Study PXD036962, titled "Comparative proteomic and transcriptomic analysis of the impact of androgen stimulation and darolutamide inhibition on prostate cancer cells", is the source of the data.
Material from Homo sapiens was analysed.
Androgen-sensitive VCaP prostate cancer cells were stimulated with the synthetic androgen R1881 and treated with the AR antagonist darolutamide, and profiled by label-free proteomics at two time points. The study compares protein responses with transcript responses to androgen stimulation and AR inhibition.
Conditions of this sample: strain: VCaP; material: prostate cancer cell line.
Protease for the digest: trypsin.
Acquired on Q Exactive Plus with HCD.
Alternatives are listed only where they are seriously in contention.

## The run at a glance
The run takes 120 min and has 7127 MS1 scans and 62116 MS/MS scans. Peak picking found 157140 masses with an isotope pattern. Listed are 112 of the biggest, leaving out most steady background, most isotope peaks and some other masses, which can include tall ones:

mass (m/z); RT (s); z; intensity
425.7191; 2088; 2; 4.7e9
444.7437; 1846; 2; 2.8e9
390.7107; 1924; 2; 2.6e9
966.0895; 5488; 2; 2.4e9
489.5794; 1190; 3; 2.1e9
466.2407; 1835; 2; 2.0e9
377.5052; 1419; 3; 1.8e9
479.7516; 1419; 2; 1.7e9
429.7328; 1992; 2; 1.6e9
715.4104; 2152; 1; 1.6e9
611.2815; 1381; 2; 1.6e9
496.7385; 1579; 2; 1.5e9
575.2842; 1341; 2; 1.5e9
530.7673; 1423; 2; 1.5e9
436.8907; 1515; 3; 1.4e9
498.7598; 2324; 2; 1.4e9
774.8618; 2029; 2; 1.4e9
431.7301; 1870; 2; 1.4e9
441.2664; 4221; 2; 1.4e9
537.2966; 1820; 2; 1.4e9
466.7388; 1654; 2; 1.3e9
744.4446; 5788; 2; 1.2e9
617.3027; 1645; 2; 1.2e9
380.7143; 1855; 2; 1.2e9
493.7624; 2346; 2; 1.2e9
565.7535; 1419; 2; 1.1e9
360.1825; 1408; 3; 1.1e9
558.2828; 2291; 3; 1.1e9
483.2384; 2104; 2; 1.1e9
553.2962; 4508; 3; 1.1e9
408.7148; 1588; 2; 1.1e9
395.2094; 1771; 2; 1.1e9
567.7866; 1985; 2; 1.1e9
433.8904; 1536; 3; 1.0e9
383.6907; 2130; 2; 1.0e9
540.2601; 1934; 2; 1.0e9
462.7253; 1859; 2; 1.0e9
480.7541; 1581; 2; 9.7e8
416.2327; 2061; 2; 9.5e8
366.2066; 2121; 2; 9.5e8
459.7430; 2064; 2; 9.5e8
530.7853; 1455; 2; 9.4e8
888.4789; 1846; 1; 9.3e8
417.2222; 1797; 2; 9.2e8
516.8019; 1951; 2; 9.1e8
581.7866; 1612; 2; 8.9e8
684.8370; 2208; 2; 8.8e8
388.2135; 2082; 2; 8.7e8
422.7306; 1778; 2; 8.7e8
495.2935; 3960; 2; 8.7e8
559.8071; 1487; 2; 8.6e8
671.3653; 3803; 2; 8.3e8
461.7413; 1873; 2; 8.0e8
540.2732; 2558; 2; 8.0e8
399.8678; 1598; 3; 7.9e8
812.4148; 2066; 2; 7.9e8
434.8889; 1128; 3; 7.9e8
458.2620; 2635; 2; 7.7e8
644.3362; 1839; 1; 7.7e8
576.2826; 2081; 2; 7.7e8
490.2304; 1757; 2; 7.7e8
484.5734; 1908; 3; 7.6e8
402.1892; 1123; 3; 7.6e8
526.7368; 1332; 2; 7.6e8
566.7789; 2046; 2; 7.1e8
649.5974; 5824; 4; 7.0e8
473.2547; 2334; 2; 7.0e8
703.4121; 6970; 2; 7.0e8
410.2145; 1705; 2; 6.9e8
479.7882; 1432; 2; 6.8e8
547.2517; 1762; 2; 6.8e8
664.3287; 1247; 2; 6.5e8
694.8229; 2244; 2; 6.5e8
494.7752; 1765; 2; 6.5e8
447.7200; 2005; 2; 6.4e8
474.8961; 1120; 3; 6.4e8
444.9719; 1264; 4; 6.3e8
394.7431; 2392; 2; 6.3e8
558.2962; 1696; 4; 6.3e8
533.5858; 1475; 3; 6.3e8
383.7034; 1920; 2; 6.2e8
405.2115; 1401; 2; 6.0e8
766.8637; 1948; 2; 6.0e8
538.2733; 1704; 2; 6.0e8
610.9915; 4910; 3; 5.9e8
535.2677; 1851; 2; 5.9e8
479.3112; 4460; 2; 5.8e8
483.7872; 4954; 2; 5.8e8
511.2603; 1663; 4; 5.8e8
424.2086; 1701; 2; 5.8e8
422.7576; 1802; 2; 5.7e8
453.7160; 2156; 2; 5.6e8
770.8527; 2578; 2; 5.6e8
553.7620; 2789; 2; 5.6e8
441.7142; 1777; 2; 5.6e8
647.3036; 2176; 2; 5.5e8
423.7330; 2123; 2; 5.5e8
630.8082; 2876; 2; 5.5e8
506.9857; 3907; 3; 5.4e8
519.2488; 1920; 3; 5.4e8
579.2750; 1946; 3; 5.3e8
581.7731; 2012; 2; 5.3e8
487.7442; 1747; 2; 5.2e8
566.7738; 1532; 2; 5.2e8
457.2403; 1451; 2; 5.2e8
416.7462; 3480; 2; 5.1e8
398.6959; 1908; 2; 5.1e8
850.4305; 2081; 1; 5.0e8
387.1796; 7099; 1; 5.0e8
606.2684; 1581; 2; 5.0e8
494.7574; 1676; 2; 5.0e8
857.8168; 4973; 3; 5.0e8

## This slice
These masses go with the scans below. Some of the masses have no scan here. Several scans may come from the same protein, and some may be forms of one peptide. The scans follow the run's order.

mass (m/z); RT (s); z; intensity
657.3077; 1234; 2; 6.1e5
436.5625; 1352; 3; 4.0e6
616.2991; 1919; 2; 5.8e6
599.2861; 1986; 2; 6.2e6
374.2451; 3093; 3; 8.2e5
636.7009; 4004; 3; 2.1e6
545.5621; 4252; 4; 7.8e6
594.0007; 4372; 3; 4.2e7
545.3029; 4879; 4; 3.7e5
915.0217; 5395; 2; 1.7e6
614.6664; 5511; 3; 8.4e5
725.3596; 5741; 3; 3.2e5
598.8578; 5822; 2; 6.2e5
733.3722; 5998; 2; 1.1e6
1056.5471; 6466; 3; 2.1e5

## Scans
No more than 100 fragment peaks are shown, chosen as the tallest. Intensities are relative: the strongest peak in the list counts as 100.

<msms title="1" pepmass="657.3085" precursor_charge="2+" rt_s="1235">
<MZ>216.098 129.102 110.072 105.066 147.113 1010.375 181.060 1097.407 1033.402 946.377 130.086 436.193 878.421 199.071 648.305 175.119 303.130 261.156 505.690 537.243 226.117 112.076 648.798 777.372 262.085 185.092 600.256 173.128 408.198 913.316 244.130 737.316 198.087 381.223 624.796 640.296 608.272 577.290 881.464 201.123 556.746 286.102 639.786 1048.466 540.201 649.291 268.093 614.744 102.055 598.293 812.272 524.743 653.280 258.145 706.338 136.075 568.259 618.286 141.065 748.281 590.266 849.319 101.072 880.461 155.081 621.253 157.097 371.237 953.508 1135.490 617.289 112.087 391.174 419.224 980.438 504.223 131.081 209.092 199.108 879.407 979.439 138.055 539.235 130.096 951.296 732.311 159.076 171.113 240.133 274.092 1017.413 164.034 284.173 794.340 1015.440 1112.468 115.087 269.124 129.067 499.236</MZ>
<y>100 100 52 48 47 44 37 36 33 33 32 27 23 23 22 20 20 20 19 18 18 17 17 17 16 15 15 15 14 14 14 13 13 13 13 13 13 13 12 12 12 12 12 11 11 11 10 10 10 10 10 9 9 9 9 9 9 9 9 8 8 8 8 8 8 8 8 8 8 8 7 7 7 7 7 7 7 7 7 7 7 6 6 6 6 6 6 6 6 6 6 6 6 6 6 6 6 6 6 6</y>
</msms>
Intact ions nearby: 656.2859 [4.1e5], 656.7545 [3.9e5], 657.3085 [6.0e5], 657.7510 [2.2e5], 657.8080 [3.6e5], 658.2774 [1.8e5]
Fragment assignments:
m/z 147.113: y_1
m/z 261.156: y_2
m/z 419.224: y_4
m/z 577.290: y_6
m/z 706.338: y_7
m/z 777.372: y_8
m/z 878.421: y_9
m/z 185.092: b_2
m/z 436.193: b_4
m/z 537.243: b_5
m/z 608.272: b_6
m/z 737.316: b_7
m/z 794.340: b_8
m/z 129.102: y_1-18
m/z 130.086: y_1-17
m/z 244.130: y_2-17
m/z 499.236: y_10-18(2+)
m/z 556.746: y_11-17(2+)
m/z 590.266: b_6-18
m/z 157.097: a_2
m/z 408.198: a_4
m/z 648.305: parent-18(2+)
m/z 648.798: parent-17(2+)
m/z 198.087: internal GTG-18
m/z 216.098: internal GTG
m/z 102.055: imm E
m/z 110.072: imm H
ID: [Formyl]-VGNHTAEGTGTNK
P(correct): 0.85

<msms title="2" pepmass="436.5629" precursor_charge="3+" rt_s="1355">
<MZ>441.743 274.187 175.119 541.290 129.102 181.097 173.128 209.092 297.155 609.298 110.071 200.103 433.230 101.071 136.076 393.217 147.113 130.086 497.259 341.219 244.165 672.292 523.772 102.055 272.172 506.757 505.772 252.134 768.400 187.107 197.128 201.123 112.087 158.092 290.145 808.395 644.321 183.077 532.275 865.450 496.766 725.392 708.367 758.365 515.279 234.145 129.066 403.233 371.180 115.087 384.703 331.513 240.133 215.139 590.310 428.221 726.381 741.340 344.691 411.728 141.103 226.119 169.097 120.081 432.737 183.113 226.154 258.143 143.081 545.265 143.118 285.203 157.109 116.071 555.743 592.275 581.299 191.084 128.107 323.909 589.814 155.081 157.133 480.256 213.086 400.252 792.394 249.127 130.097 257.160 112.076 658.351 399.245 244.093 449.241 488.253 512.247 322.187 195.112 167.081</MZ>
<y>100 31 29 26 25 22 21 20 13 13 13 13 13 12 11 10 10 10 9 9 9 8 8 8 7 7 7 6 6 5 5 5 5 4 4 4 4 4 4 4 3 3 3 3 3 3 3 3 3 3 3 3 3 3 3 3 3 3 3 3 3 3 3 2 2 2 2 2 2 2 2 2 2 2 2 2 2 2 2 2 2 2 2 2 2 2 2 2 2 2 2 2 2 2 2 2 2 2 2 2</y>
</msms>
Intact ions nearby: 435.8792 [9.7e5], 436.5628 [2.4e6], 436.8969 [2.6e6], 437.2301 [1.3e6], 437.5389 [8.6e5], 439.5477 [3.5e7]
Fragment assignments:
m/z 175.119: y_1
m/z 274.187: y_2
m/z 403.233: y_3
m/z 532.275: y_4
m/z 344.691: y_5(2+)
m/z 393.217: y_6(2+)
m/z 441.743: y_7(2+)
m/z 505.772: y_8(2+)
m/z 541.290: y_9(2+)
m/z 589.814: y_10(2+)
m/z 157.109: y_1-18
m/z 158.092: y_1-17
m/z 257.160: y_2-17
m/z 768.400: y_6-17
m/z 384.703: y_6-17(2+)
m/z 865.450: y_7-17
m/z 432.737: y_7-18(2+)
m/z 433.230: y_7-17(2+)
m/z 496.766: y_8-18(2+)
m/z 497.259: y_8-17(2+)
m/z 581.299: y_10-17(2+)
m/z 209.092: b_2-18
m/z 102.055: a_1
m/z 141.103: internal PA-28
m/z 169.097: internal PA
m/z 195.112: internal PP
m/z 200.103: internal AQ
m/z 226.119: internal QP
m/z 297.155: internal PAQ
m/z 480.256: internal PPRE
m/z 512.247: internal PREE
m/z 609.298: internal PPREE
m/z 708.367: internal PPREEV
m/z 101.071: imm Q
m/z 112.087: imm R-17
ID: EPAQPPREEVR
P(correct): 0.99

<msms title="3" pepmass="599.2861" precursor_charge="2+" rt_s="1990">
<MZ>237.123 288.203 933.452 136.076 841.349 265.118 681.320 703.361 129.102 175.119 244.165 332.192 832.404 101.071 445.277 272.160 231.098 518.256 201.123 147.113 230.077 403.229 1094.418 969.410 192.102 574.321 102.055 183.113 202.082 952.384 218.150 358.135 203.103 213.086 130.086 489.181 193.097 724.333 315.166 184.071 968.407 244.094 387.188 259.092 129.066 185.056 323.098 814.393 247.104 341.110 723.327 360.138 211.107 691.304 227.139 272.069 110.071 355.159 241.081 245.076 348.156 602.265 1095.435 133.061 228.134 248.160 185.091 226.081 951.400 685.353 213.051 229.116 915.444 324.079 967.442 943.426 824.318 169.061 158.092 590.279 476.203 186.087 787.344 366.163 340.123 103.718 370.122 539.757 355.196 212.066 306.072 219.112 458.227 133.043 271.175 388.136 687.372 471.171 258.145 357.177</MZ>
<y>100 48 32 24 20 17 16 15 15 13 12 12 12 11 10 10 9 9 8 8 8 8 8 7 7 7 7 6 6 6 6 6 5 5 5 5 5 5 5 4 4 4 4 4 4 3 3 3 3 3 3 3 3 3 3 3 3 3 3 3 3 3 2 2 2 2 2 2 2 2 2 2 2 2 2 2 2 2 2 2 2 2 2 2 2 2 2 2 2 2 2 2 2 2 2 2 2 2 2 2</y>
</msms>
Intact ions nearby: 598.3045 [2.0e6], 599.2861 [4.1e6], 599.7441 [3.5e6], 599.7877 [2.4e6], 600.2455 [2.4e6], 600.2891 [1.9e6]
Fragment assignments:
m/z 147.113: y_1
m/z 218.150: y_2
m/z 332.192: y_3
m/z 445.277: y_4
m/z 574.321: y_5
m/z 703.361: y_6
m/z 832.404: y_7
m/z 933.452: y_8
m/z 265.118: b_2
m/z 366.163: b_3
m/z 129.102: y_1-18
m/z 130.086: y_1-17
m/z 201.123: y_2-17
m/z 315.166: y_3-17
m/z 685.353: y_6-18
m/z 814.393: y_7-18
m/z 915.444: y_8-18
m/z 458.227: y_8-18(2+)
m/z 539.757: y_9-18(2+)
m/z 247.104: b_2-18
m/z 348.156: b_3-18
m/z 237.123: a_2
m/z 590.279: parent-18(2+)
m/z 158.092: internal NA-28
m/z 186.087: internal NA
m/z 203.103: internal TE-28
m/z 213.086: internal TE-18
m/z 228.134: internal LN
m/z 231.098: internal TE
m/z 241.081: internal EE-18
m/z 259.092: internal EE
m/z 357.177: internal ELN
m/z 360.138: internal TEE
m/z 370.122: internal EEE-18
m/z 388.136: internal EEE
m/z 489.181: internal TEEE
m/z 102.055: imm E
m/z 136.076: imm Y
ID: TYTEEELNAK
P(correct): 0.99
Probable second peptide in the scan: NDQC[Carbamidomethyl]YDDIR (2+), giving y_1 175.119, b_2 230.077, y_2 288.203, b_3 358.135, y_3 403.229, y_4 518.256, y_5 681.320, y_6 841.349, y_7 969.410

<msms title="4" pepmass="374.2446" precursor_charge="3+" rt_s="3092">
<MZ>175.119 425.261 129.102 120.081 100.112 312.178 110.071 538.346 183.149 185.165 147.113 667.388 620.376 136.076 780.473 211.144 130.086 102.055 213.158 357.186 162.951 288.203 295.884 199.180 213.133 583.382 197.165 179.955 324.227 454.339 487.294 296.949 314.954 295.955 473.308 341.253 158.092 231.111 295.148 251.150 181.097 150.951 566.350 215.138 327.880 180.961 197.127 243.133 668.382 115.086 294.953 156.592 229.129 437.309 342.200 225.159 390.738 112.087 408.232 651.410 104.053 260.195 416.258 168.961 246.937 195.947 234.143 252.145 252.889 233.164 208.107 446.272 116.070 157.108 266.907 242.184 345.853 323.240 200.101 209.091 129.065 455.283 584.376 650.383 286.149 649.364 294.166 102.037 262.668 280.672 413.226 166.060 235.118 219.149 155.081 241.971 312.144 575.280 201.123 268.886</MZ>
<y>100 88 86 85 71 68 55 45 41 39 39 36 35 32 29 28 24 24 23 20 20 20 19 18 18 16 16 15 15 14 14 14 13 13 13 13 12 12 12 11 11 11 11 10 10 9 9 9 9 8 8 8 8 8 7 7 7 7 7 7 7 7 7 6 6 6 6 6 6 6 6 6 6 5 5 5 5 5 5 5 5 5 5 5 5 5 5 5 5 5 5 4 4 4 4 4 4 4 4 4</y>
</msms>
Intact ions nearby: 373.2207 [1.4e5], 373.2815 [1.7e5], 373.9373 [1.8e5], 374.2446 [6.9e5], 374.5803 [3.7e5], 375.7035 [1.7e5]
Fragment assignments:
m/z 175.119: y_1
m/z 312.178: y_2
m/z 156.592: y_2(2+)
m/z 425.261: y_3
m/z 213.133: y_3(2+)
m/z 538.346: y_4
m/z 667.388: y_5
m/z 780.473: y_6
m/z 390.738: y_6(2+)
m/z 242.184: b_2
m/z 341.253: b_3
m/z 454.339: b_4
m/z 583.382: b_5
m/z 157.108: y_1-18
m/z 158.092: y_1-17
m/z 294.166: y_2-18
m/z 295.148: y_2-17
m/z 408.232: y_3-17
m/z 225.159: b_2-17
m/z 323.240: b_3-18
m/z 324.227: b_3-17
m/z 437.309: b_4-17
m/z 566.350: b_5-17
m/z 342.200: internal VLE
m/z 455.283: internal LVLE
m/z 102.055: imm E
m/z 110.071: imm H
m/z 112.087: imm R-17
ID: KLVLEIIHR
P(correct): 0.99

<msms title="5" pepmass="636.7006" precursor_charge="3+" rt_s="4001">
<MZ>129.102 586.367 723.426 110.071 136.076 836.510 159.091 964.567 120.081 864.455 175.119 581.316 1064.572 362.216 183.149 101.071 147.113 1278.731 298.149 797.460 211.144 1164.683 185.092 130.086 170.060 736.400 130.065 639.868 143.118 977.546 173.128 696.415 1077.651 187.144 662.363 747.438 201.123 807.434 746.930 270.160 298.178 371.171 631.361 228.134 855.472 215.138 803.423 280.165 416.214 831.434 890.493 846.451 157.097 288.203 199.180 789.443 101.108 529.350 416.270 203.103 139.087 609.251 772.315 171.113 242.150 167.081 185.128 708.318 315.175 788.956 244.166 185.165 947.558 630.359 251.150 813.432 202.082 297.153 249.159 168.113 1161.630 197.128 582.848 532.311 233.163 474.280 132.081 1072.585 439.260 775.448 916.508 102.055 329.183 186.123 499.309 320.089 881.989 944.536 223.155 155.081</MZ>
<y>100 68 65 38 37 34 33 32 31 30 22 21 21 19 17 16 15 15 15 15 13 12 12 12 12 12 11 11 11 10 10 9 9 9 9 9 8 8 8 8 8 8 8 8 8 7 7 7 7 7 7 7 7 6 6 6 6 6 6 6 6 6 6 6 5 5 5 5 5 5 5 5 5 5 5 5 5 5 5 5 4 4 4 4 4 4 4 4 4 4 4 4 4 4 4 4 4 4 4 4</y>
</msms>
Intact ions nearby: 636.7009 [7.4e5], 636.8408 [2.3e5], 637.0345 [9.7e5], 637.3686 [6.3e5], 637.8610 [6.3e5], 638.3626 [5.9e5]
Fragment assignments:
m/z 175.119: y_1
m/z 288.203: y_2
m/z 529.350: y_4
m/z 586.367: y_5
m/z 723.426: y_6
m/z 362.216: y_6(2+)
m/z 836.510: y_7
m/z 964.567: y_8
m/z 1077.651: y_9
m/z 1164.683: y_10
m/z 582.848: y_10(2+)
m/z 1278.731: y_11
m/z 639.868: y_11(2+)
m/z 696.415: y_12(2+)
m/z 797.460: y_14(2+)
m/z 890.493: y_15(2+)
m/z 315.175: b_2
m/z 630.359: b_5
m/z 831.434: b_7
m/z 416.214: b_7(2+)
m/z 944.536: b_8
m/z 1072.585: b_9
m/z 746.930: b_13(2+)
m/z 947.558: y_8-17
m/z 474.280: y_8-17(2+)
m/z 631.361: y_11-17(2+)
m/z 788.956: y_14-17(2+)
m/z 881.989: y_15-17(2+)
m/z 813.432: b_7-18
m/z 101.108: a_1
m/z 143.118: internal GL-28
m/z 171.113: internal GL
m/z 173.128: internal SL-28
m/z 185.092: internal TT-18
m/z 187.144: internal TL-28
m/z 197.128: internal TL-18
m/z 201.123: internal SL
m/z 202.082: internal NS
m/z 203.103: internal TT
m/z 215.138: internal TL
m/z 223.155: internal LH-28
m/z 228.134: internal LN
m/z 242.150: internal LQ
m/z 251.150: internal LH
m/z 329.183: internal TLN
m/z 101.071: imm Q
m/z 110.071: imm H
m/z 159.091: imm W
m/z 747.438: b_13(2+) M+1
ID: KWTTLNSLQLHGLQLR
P(correct): 0.99

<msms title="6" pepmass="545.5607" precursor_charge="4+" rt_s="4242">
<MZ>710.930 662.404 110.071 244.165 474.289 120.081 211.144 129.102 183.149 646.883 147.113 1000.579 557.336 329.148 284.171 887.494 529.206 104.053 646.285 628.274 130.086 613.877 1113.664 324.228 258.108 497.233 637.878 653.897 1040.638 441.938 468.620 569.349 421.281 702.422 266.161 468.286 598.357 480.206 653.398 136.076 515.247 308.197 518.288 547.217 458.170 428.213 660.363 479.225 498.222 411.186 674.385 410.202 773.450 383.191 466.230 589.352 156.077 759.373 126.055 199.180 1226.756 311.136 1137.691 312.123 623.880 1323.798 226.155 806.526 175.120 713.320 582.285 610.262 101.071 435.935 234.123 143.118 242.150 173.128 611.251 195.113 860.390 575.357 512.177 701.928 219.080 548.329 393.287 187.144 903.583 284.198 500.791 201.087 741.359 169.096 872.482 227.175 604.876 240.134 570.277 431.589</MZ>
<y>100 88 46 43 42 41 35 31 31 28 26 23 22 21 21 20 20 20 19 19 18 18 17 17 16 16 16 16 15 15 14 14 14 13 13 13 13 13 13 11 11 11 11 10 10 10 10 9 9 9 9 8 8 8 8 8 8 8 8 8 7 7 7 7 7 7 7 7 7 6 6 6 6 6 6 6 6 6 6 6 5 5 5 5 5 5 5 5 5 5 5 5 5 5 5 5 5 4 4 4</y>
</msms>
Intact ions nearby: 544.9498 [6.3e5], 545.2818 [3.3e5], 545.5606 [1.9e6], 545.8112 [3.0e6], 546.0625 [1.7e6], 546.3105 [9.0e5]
Fragment assignments:
m/z 147.113: y_1
m/z 284.171: y_2
m/z 518.288: y_4
m/z 674.385: y_5
m/z 773.450: y_6
m/z 887.494: y_7
m/z 1000.579: y_8
m/z 500.791: y_8(2+)
m/z 1113.664: y_9
m/z 557.336: y_9(2+)
m/z 1226.756: y_10
m/z 613.877: y_10(2+)
m/z 1323.798: y_11
m/z 662.404: y_11(2+)
m/z 441.938: y_11(3+)
m/z 710.930: y_12(2+)
m/z 474.289: y_12(3+)
m/z 258.108: b_2
m/z 329.148: b_3
m/z 428.213: b_4
m/z 515.247: b_5
m/z 646.285: b_6
m/z 759.373: b_7
m/z 129.102: y_1-18
m/z 130.086: y_1-17
m/z 266.161: y_2-18
m/z 702.422: y_12-17(2+)
m/z 311.136: b_3-18
m/z 410.202: b_4-18
m/z 411.186: b_4-17
m/z 497.233: b_5-18
m/z 498.222: b_5-17
m/z 628.274: b_6-18
m/z 741.359: b_7-18
m/z 101.071: a_1
m/z 183.149: internal IP-28
m/z 195.113: internal PP
m/z 199.180: internal LL-28
m/z 201.087: internal EA
m/z 211.144: internal IP
m/z 219.080: internal SM
m/z 227.175: internal LL
m/z 308.197: internal IPP
m/z 324.228: internal PLL
m/z 421.281: internal IPPL
m/z 104.053: imm M
m/z 110.071: imm H
ID: QEAVSMIPPLLLNVRPHHK
P(correct): 0.99

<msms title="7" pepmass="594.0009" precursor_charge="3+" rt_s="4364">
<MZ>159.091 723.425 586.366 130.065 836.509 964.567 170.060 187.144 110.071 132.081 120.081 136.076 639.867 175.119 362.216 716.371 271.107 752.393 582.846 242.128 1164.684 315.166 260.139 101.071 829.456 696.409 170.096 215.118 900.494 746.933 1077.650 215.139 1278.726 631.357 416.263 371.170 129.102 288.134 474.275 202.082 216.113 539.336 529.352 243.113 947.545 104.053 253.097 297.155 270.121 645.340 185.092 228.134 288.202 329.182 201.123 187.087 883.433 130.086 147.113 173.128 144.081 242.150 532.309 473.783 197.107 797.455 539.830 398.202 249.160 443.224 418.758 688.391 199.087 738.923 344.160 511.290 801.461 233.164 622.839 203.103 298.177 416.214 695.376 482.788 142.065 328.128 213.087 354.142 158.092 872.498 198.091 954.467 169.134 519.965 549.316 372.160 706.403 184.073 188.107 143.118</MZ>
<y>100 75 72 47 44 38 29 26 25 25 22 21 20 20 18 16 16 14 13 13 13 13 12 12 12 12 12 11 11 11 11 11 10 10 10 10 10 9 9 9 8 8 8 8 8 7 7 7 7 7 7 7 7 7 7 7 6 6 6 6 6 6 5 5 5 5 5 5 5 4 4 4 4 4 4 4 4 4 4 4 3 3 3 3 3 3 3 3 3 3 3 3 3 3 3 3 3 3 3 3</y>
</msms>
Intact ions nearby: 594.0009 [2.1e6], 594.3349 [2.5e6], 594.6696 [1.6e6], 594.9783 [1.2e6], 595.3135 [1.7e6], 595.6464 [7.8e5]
Compared with scan 5, this peptide measures about 128.10 Da lighter. Recurring here: scan 5's y_8, y_9, y_10, y_10(2+), y_11, y_11(2+), y_12(2+) and y_14(2+).
Fragment assignments:
m/z 175.119: y_1
m/z 288.202: y_2
m/z 416.263: y_3
m/z 586.366: y_5
m/z 723.425: y_6
m/z 362.216: y_6(2+)
m/z 836.509: y_7
m/z 418.758: y_7(2+)
m/z 964.567: y_8
m/z 482.788: y_8(2+)
m/z 1077.650: y_9
m/z 1164.684: y_10
m/z 582.846: y_10(2+)
m/z 1278.726: y_11
m/z 639.867: y_11(2+)
m/z 696.409: y_12(2+)
m/z 746.933: y_13(2+)
m/z 797.455: y_14(2+)
m/z 288.134: b_2
m/z 158.092: y_1-17
m/z 706.403: y_6-17
m/z 947.545: y_8-17
m/z 474.275: y_8-17(2+)
m/z 631.357: y_11-17(2+)
m/z 270.121: b_2-18
m/z 371.170: b_3-18
m/z 260.139: a_2
m/z 173.128: internal SL-28
m/z 184.073: internal NS-18
m/z 185.092: internal TT-18
m/z 187.144: internal TL-28
m/z 201.123: internal SL
m/z 202.082: internal NS
m/z 203.103: internal TT
m/z 215.139: internal TL
m/z 228.134: internal LN
m/z 242.150: internal LQ
m/z 297.155: internal LNS-18
m/z 315.166: internal LNS
m/z 329.182: internal TLN
m/z 416.214: internal TLNS
m/z 443.224: internal NSLQ
m/z 101.071: imm Q
m/z 110.071: imm H
m/z 159.091: imm W
ID: WTTLNSLQLHGLQLR
P(correct): 0.99

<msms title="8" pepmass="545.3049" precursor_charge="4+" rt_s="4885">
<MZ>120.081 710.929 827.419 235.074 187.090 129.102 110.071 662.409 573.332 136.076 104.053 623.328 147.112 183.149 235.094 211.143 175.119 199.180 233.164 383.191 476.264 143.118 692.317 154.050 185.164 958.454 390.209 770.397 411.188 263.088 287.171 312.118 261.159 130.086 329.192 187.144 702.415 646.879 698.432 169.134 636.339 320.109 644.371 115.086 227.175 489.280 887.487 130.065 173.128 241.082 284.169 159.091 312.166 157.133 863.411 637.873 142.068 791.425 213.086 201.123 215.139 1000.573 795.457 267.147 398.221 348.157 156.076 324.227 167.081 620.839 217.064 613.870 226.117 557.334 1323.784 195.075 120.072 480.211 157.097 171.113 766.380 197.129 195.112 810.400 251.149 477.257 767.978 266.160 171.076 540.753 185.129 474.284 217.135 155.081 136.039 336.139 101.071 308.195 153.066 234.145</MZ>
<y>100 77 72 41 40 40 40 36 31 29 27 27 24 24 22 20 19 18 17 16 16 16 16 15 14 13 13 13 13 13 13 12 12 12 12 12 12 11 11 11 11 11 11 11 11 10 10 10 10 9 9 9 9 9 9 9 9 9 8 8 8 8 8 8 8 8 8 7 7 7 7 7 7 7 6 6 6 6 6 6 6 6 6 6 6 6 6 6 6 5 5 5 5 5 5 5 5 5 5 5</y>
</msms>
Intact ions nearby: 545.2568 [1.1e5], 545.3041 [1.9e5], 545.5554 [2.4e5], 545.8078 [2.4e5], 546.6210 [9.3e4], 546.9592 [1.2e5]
Compared with scan 6, the neutral mass is about 1.02 Da lighter. Recurring here: scan 6's y_7, y_8, y_9(2+), y_10(2+), y_11, y_11(2+), y_12(2+) and y_12(3+).
Fragment assignments:
m/z 147.112: y_1
m/z 284.169: y_2
m/z 887.487: y_7
m/z 1000.573: y_8
m/z 557.334: y_9(2+)
m/z 613.870: y_10(2+)
m/z 1323.784: y_11
m/z 662.409: y_11(2+)
m/z 710.929: y_12(2+)
m/z 474.284: y_12(3+)
m/z 241.082: b_2
m/z 312.118: b_3
m/z 411.188: b_4
m/z 129.102: y_1-18
m/z 130.086: y_1-17
m/z 266.160: y_2-18
m/z 267.147: y_2-17
m/z 702.415: y_12-17(2+)
m/z 480.211: b_5-18
m/z 213.086: a_2
m/z 383.191: a_4
m/z 308.195: internal IPP
m/z 324.227: internal PLL
m/z 348.157: internal SM[Oxidation]I
m/z 101.071: imm Q
m/z 104.053: imm M
m/z 110.071: imm H
ID: [Gln->pyro-Glu]-QEAVSM[Oxidation]IPPLLLNVRPHHK
P(correct): 0.99

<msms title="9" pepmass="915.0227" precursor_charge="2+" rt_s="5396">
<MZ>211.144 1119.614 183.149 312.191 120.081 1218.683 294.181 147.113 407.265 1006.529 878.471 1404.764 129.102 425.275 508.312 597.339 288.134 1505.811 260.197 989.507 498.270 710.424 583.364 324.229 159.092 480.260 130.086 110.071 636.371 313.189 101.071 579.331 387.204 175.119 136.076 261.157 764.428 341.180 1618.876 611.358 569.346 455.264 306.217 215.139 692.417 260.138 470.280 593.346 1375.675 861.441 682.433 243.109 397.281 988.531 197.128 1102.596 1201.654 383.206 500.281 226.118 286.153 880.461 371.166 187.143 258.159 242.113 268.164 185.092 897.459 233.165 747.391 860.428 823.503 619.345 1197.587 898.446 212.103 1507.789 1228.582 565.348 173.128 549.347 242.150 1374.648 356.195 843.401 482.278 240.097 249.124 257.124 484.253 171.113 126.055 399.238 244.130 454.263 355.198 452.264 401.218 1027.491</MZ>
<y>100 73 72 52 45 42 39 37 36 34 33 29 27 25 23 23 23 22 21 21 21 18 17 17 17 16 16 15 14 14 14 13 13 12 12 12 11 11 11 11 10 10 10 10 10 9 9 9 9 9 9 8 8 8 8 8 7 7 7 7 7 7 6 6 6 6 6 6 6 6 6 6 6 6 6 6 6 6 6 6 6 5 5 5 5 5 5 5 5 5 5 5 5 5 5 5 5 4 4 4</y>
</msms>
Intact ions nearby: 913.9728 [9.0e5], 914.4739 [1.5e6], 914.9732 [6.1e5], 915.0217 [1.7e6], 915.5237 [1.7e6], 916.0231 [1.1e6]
Fragment assignments:
m/z 147.113: y_1
m/z 260.197: y_2
m/z 407.265: y_3
m/z 508.312: y_4
m/z 636.371: y_5
m/z 764.428: y_6
m/z 878.471: y_7
m/z 1006.529: y_8
m/z 1119.614: y_9
m/z 1218.683: y_10
m/z 1404.764: y_11
m/z 1505.811: y_12
m/z 211.144: b_2
m/z 324.229: b_3
m/z 425.275: b_4
m/z 611.358: b_5
m/z 710.424: b_6
m/z 823.503: b_7
m/z 129.102: y_1-18
m/z 130.086: y_1-17
m/z 619.345: y_5-17
m/z 861.441: y_7-17
m/z 989.507: y_8-17
m/z 1102.596: y_9-17
m/z 1201.654: y_10-17
m/z 306.217: b_3-18
m/z 593.346: b_5-18
m/z 692.417: b_6-18
m/z 183.149: a_2
m/z 397.281: a_4
m/z 583.364: a_5
m/z 682.433: a_6
m/z 187.143: internal LT-28
m/z 197.128: internal LT-18
m/z 215.139: internal LT
m/z 242.150: internal LQ
m/z 243.109: internal QN
m/z 249.124: internal TF
m/z 257.124: internal QQ
m/z 258.159: internal WV-28
m/z 260.138: internal TW-28
m/z 286.153: internal WV
m/z 288.134: internal TW
m/z 294.181: internal PLT-18
m/z 312.191: internal PLT
m/z 356.195: internal LQN
m/z 371.166: internal QNQ
m/z 383.206: internal LTW-18
m/z 387.204: internal TWV
m/z 399.238: internal WVL
m/z 401.218: internal LTW
m/z 455.264: internal VLQN
m/z 484.253: internal LQNQ
m/z 498.270: internal PLTW
m/z 597.339: internal PLTWV
m/z 101.071: imm Q
m/z 120.081: imm F
m/z 159.092: imm W
ID: LPLTWVLQNQQTFLK
P(correct): 0.99

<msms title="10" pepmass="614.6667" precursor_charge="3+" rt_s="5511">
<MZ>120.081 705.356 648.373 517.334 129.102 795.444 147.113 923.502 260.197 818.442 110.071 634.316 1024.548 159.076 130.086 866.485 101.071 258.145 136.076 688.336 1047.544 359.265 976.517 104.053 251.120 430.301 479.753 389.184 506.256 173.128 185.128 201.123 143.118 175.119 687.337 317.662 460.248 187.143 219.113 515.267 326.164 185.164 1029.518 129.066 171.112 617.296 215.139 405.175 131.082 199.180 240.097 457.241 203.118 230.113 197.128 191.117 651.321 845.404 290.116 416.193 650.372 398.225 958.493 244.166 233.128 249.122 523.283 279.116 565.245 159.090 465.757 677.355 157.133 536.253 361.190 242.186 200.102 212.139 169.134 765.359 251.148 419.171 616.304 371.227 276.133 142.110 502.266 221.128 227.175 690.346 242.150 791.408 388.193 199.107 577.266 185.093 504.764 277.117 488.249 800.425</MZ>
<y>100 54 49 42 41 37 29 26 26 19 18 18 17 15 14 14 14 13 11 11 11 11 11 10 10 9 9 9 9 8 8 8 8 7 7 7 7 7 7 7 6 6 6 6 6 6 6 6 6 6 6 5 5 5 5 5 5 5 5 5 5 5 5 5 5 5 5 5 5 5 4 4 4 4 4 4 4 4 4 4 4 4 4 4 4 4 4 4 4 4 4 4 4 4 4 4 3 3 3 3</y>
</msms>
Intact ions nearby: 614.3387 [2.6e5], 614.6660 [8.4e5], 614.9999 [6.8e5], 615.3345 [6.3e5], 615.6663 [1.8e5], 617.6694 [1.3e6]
Fragment assignments:
m/z 147.113: y_1
m/z 260.197: y_2
m/z 359.265: y_3
m/z 430.301: y_4
m/z 517.334: y_5
m/z 648.373: y_6
m/z 795.444: y_7
m/z 398.225: y_7(2+)
m/z 866.485: y_8
m/z 923.502: y_9
m/z 1024.548: y_10
m/z 506.256: b_4
m/z 634.316: b_5
m/z 317.662: b_5(2+)
m/z 705.356: b_6
m/z 818.442: b_7
m/z 460.248: b_8(2+)
m/z 976.517: b_9
m/z 1047.544: b_10
m/z 129.102: y_1-18
m/z 130.086: y_1-17
m/z 242.186: y_2-18
m/z 212.139: b_2-18
m/z 488.249: b_4-18
m/z 616.304: b_5-18
m/z 617.296: b_5-17
m/z 688.336: b_6-17
m/z 800.425: b_7-18
m/z 958.493: b_9-18
m/z 479.753: b_9-18(2+)
m/z 515.267: b_10-18(2+)
m/z 129.066: internal GA
m/z 131.082: internal TG-28
m/z 143.118: internal AV-28
m/z 157.133: internal AL-28
m/z 159.076: internal TG
m/z 171.112: internal AV
m/z 185.128: internal AL
m/z 187.143: internal LT-28
m/z 191.117: internal AF-28
m/z 197.128: internal LT-18
m/z 200.102: internal QA
m/z 215.139: internal LT
m/z 219.113: internal AF
m/z 221.128: internal TF-28
m/z 230.113: internal TGA
m/z 249.122: internal TF
m/z 251.120: internal FM-28
m/z 258.145: internal SAV
m/z 276.133: internal GAF
m/z 277.117: internal FE
m/z 279.116: internal FM
m/z 290.116: internal MSA
m/z 371.227: internal SAVI
m/z 389.184: internal MSAV
m/z 405.175: internal FEQ
m/z 101.071: imm Q
m/z 104.053: imm M
m/z 120.081: imm F
ID: KTFEQALTGAFMSAVIK
P(correct): 0.99

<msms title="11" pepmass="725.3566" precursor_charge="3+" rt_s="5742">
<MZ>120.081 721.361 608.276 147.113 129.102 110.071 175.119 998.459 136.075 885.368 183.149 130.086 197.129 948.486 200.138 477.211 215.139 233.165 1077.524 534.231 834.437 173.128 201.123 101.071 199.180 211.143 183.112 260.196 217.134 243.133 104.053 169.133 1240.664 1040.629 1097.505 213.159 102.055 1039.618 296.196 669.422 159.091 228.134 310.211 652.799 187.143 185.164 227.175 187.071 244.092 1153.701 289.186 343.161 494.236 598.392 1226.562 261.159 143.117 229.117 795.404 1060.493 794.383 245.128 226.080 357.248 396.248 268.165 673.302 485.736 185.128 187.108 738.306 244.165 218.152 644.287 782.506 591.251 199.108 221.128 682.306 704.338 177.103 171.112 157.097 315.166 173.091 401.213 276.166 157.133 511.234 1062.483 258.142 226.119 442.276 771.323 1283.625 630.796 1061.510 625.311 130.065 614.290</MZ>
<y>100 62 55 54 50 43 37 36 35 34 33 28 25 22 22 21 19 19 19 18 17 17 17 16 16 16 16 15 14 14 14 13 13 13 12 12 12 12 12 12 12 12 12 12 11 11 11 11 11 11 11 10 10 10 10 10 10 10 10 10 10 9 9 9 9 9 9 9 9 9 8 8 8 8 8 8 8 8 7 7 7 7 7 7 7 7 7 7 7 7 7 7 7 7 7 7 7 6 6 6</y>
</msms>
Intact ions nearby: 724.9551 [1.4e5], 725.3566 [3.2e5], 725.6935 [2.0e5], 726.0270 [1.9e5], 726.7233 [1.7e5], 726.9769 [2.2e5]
Fragment assignments:
m/z 175.119: y_1
m/z 276.166: y_2
m/z 494.236: y_3
m/z 608.276: y_4
m/z 721.361: y_5
m/z 834.437: y_6
m/z 948.486: y_7
m/z 1077.524: y_8
m/z 261.159: b_2
m/z 771.323: b_6
m/z 885.368: b_7
m/z 998.459: b_8
m/z 1097.505: b_9
m/z 1226.562: b_10
m/z 477.211: y_3-17
m/z 591.251: y_4-17
m/z 704.338: y_5-17
m/z 1060.493: y_8-17
m/z 233.165: a_2
m/z 343.161: internal VEN
m/z 102.055: imm E
m/z 110.071: imm H
m/z 120.081: imm F
m/z 159.091: imm W
ID: IFEDHENLVENLLNW[Dioxidation]TR
P(correct): 0.90

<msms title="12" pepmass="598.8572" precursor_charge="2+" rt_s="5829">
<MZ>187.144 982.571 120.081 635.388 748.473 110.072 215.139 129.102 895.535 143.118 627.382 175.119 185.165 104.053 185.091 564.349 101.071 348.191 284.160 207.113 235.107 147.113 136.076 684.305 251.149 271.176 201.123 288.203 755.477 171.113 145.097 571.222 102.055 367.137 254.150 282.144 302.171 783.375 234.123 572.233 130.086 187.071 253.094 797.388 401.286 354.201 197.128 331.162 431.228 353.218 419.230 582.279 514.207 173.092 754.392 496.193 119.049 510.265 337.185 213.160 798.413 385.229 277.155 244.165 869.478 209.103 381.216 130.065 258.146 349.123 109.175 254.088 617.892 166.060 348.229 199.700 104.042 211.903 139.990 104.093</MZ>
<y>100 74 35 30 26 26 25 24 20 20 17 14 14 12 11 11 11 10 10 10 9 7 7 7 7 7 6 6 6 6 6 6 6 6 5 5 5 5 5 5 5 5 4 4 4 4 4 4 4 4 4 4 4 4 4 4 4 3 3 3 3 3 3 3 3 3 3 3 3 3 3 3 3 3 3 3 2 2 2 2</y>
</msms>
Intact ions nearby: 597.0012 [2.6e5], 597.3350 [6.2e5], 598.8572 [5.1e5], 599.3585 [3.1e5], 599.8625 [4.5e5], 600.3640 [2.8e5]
Fragment assignments:
m/z 175.119: y_1
m/z 288.203: y_2
m/z 401.286: y_3
m/z 564.349: y_4
m/z 635.388: y_5
m/z 748.473: y_6
m/z 895.535: y_7
m/z 982.571: y_8
m/z 215.139: b_2
m/z 302.171: b_3
m/z 271.176: y_2-17
m/z 197.128: b_2-18
m/z 284.160: b_3-18
m/z 431.228: b_4-18
m/z 187.144: a_2
m/z 201.123: internal LS
m/z 207.113: internal SF-28
m/z 235.107: internal SF
m/z 277.155: internal YI
m/z 348.191: internal LSF
m/z 419.230: internal SFLA
m/z 120.081: imm F
m/z 136.076: imm Y
ID: TLSFLAYIIR
P(correct): 0.99

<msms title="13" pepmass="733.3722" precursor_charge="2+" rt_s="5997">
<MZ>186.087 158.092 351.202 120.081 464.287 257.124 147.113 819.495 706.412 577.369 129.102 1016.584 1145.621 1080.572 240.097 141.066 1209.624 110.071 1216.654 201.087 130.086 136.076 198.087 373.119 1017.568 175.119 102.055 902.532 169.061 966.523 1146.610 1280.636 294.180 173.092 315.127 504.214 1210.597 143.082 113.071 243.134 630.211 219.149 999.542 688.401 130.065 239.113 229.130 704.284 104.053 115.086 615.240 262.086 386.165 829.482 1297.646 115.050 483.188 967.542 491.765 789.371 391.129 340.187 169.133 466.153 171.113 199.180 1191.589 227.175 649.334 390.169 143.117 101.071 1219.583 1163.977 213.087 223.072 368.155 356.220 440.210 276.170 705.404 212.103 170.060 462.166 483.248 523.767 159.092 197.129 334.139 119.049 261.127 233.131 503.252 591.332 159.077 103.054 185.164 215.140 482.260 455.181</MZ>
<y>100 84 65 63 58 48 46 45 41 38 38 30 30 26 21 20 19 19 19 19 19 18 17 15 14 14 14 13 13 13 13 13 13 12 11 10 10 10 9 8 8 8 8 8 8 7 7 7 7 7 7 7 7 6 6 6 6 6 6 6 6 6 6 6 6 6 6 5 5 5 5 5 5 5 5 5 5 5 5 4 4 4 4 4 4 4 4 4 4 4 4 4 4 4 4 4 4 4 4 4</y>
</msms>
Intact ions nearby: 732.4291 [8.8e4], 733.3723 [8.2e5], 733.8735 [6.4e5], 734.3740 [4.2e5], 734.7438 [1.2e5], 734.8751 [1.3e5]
Fragment assignments:
m/z 147.113: y_1
m/z 294.180: y_2
m/z 351.202: y_3
m/z 464.287: y_4
m/z 577.369: y_5
m/z 706.412: y_6
m/z 819.495: y_7
m/z 966.523: y_8
m/z 1080.572: y_9
m/z 1209.624: y_10
m/z 186.087: b_2
m/z 257.124: b_3
m/z 386.165: b_4
m/z 129.102: y_1-18
m/z 130.086: y_1-17
m/z 276.170: y_2-18
m/z 688.401: y_6-18
m/z 902.532: y_8-64
m/z 1145.621: y_10-64
m/z 1216.654: y_11-64
m/z 169.061: b_2-17
m/z 239.113: b_3-18
m/z 240.097: b_3-17
m/z 368.155: b_4-18
m/z 630.211: b_6-17
m/z 158.092: a_2
m/z 229.130: a_3
m/z 115.086: internal AA-28
m/z 143.082: internal AA
m/z 143.117: internal LG-28
m/z 171.113: internal LG
m/z 173.092: internal AE-28
m/z 199.180: internal IL-28
m/z 201.087: internal AE
m/z 215.140: internal LE-28
m/z 227.175: internal IL
m/z 233.131: internal M[Oxidation]L-28
m/z 243.134: internal LE
m/z 261.127: internal M[Oxidation]L
m/z 262.086: internal NM[Oxidation]
m/z 315.127: internal AEN
m/z 373.119: internal ENM[Oxidation]-18
m/z 390.169: internal M[Oxidation]LE
m/z 391.129: internal ENM[Oxidation]
m/z 462.166: internal AENM[Oxidation]
m/z 503.252: internal M[Oxidation]LEI
m/z 504.214: internal ENM[Oxidation]L
m/z 102.055: imm E
m/z 104.053: imm M
m/z 120.081: imm F
ID: NAAENM[Oxidation]LEILGFK
P(correct): 0.99

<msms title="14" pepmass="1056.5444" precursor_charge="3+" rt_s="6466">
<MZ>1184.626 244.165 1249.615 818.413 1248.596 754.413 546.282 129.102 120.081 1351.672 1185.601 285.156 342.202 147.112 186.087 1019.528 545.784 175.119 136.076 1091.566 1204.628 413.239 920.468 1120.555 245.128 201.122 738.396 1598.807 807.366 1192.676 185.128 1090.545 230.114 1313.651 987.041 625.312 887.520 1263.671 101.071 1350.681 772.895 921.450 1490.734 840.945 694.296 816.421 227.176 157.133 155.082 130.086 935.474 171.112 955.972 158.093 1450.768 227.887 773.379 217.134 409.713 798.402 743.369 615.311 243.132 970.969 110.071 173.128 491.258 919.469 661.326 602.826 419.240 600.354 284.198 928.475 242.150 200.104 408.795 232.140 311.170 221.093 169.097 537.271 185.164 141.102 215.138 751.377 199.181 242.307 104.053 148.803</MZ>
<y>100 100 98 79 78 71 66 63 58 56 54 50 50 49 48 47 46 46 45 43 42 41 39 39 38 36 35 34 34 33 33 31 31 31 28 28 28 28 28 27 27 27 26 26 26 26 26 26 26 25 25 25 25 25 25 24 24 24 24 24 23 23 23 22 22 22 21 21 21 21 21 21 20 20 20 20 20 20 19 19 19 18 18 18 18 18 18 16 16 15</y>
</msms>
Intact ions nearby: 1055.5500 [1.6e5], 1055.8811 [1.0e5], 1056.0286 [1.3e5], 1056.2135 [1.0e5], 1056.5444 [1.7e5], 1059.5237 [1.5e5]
Fragment assignments:
m/z 175.119: y_1
m/z 818.413: y_8
m/z 409.713: y_8(2+)
m/z 1248.596: y_11
m/z 1490.734: y_13
m/z 694.296: b_6
m/z 807.366: b_7
m/z 920.468: b_8
m/z 1019.528: b_9
m/z 1090.545: b_10
m/z 545.784: b_10(2+)
m/z 158.093: y_1-17
m/z 754.413: y_8-64
m/z 1313.651: y_12-64
m/z 537.271: b_10-17(2+)
m/z 772.895: b_15-17(2+)
m/z 230.114: a_2
m/z 242.150: internal GIA
m/z 284.198: internal LVA
m/z 101.071: imm Q
m/z 104.053: imm M
m/z 110.071: imm H
m/z 120.081: imm F
m/z 546.282: b_10(2+) M+1
ID: EQNGHQLLVALVGDSLLEPFWPM[Oxidation]GTGIAR as its M+3 isotope
P(correct): 0.85

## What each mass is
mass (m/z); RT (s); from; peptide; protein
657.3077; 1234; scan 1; [Formyl]-VGNHTAEGTGTNK; STAU1
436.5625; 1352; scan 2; EPAQPPREEVR; MICAL3
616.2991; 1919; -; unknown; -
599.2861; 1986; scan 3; TYTEEELNAK; MICAL3
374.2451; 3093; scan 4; KLVLEIIHR; TRRAP
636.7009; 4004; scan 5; KWTTLNSLQLHGLQLR; NSUN2
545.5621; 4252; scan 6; QEAVSMIPPLLLNVRPHHK; NSUN2
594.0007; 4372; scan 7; WTTLNSLQLHGLQLR; NSUN2
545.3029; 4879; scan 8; [Gln->pyro-Glu]-QEAVSM[Oxidation]IPPLLLNVRPHHK; NSUN2
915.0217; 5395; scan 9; LPLTWVLQNQQTFLK; TRRAP
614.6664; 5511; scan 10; KTFEQALTGAFMSAVIK; TRRAP
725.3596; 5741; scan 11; IFEDHENLVENLLNW[Dioxidation]TR; RAPH1
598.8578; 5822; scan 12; TLSFLAYIIR; TRRAP
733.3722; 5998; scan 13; NAAENM[Oxidation]LEILGFK; STAU1
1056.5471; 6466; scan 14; EQNGHQLLVALVGDSLLEPFWPM[Oxidation]GTGIAR as its M+3 isotope; MICAL3

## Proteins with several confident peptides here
- Scans 1 and 13: 2 peptides of Double-stranded RNA-binding protein Staufen homolog 1 (STAU1, O95793). These scans cover residues 325-337 and 343-355 of its 577 residues.
- Scans 2, 3 and 14: 3 peptides of [F-actin]-monooxygenase MICAL3 (MICAL3, Q7RTP6). These scans cover residues 385-413, 1500-1510 and 1818-1827 of its 2002 residues.
- Scans 4, 9, 10 and 12: 4 peptides of Transformation/transcription domain-associated protein (TRRAP, Q9Y4A5). These scans cover residues 91-99, 287-296, 1016-1032 and 1171-1185 of its 3859 residues.
- Scans 5, 6, 7 and 8: 3 peptides of RNA cytosine C(5)-methyltransferase NSUN2 (NSUN2, Q08J23). These scans cover residues 161-179 and 286-301 of its 767 residues.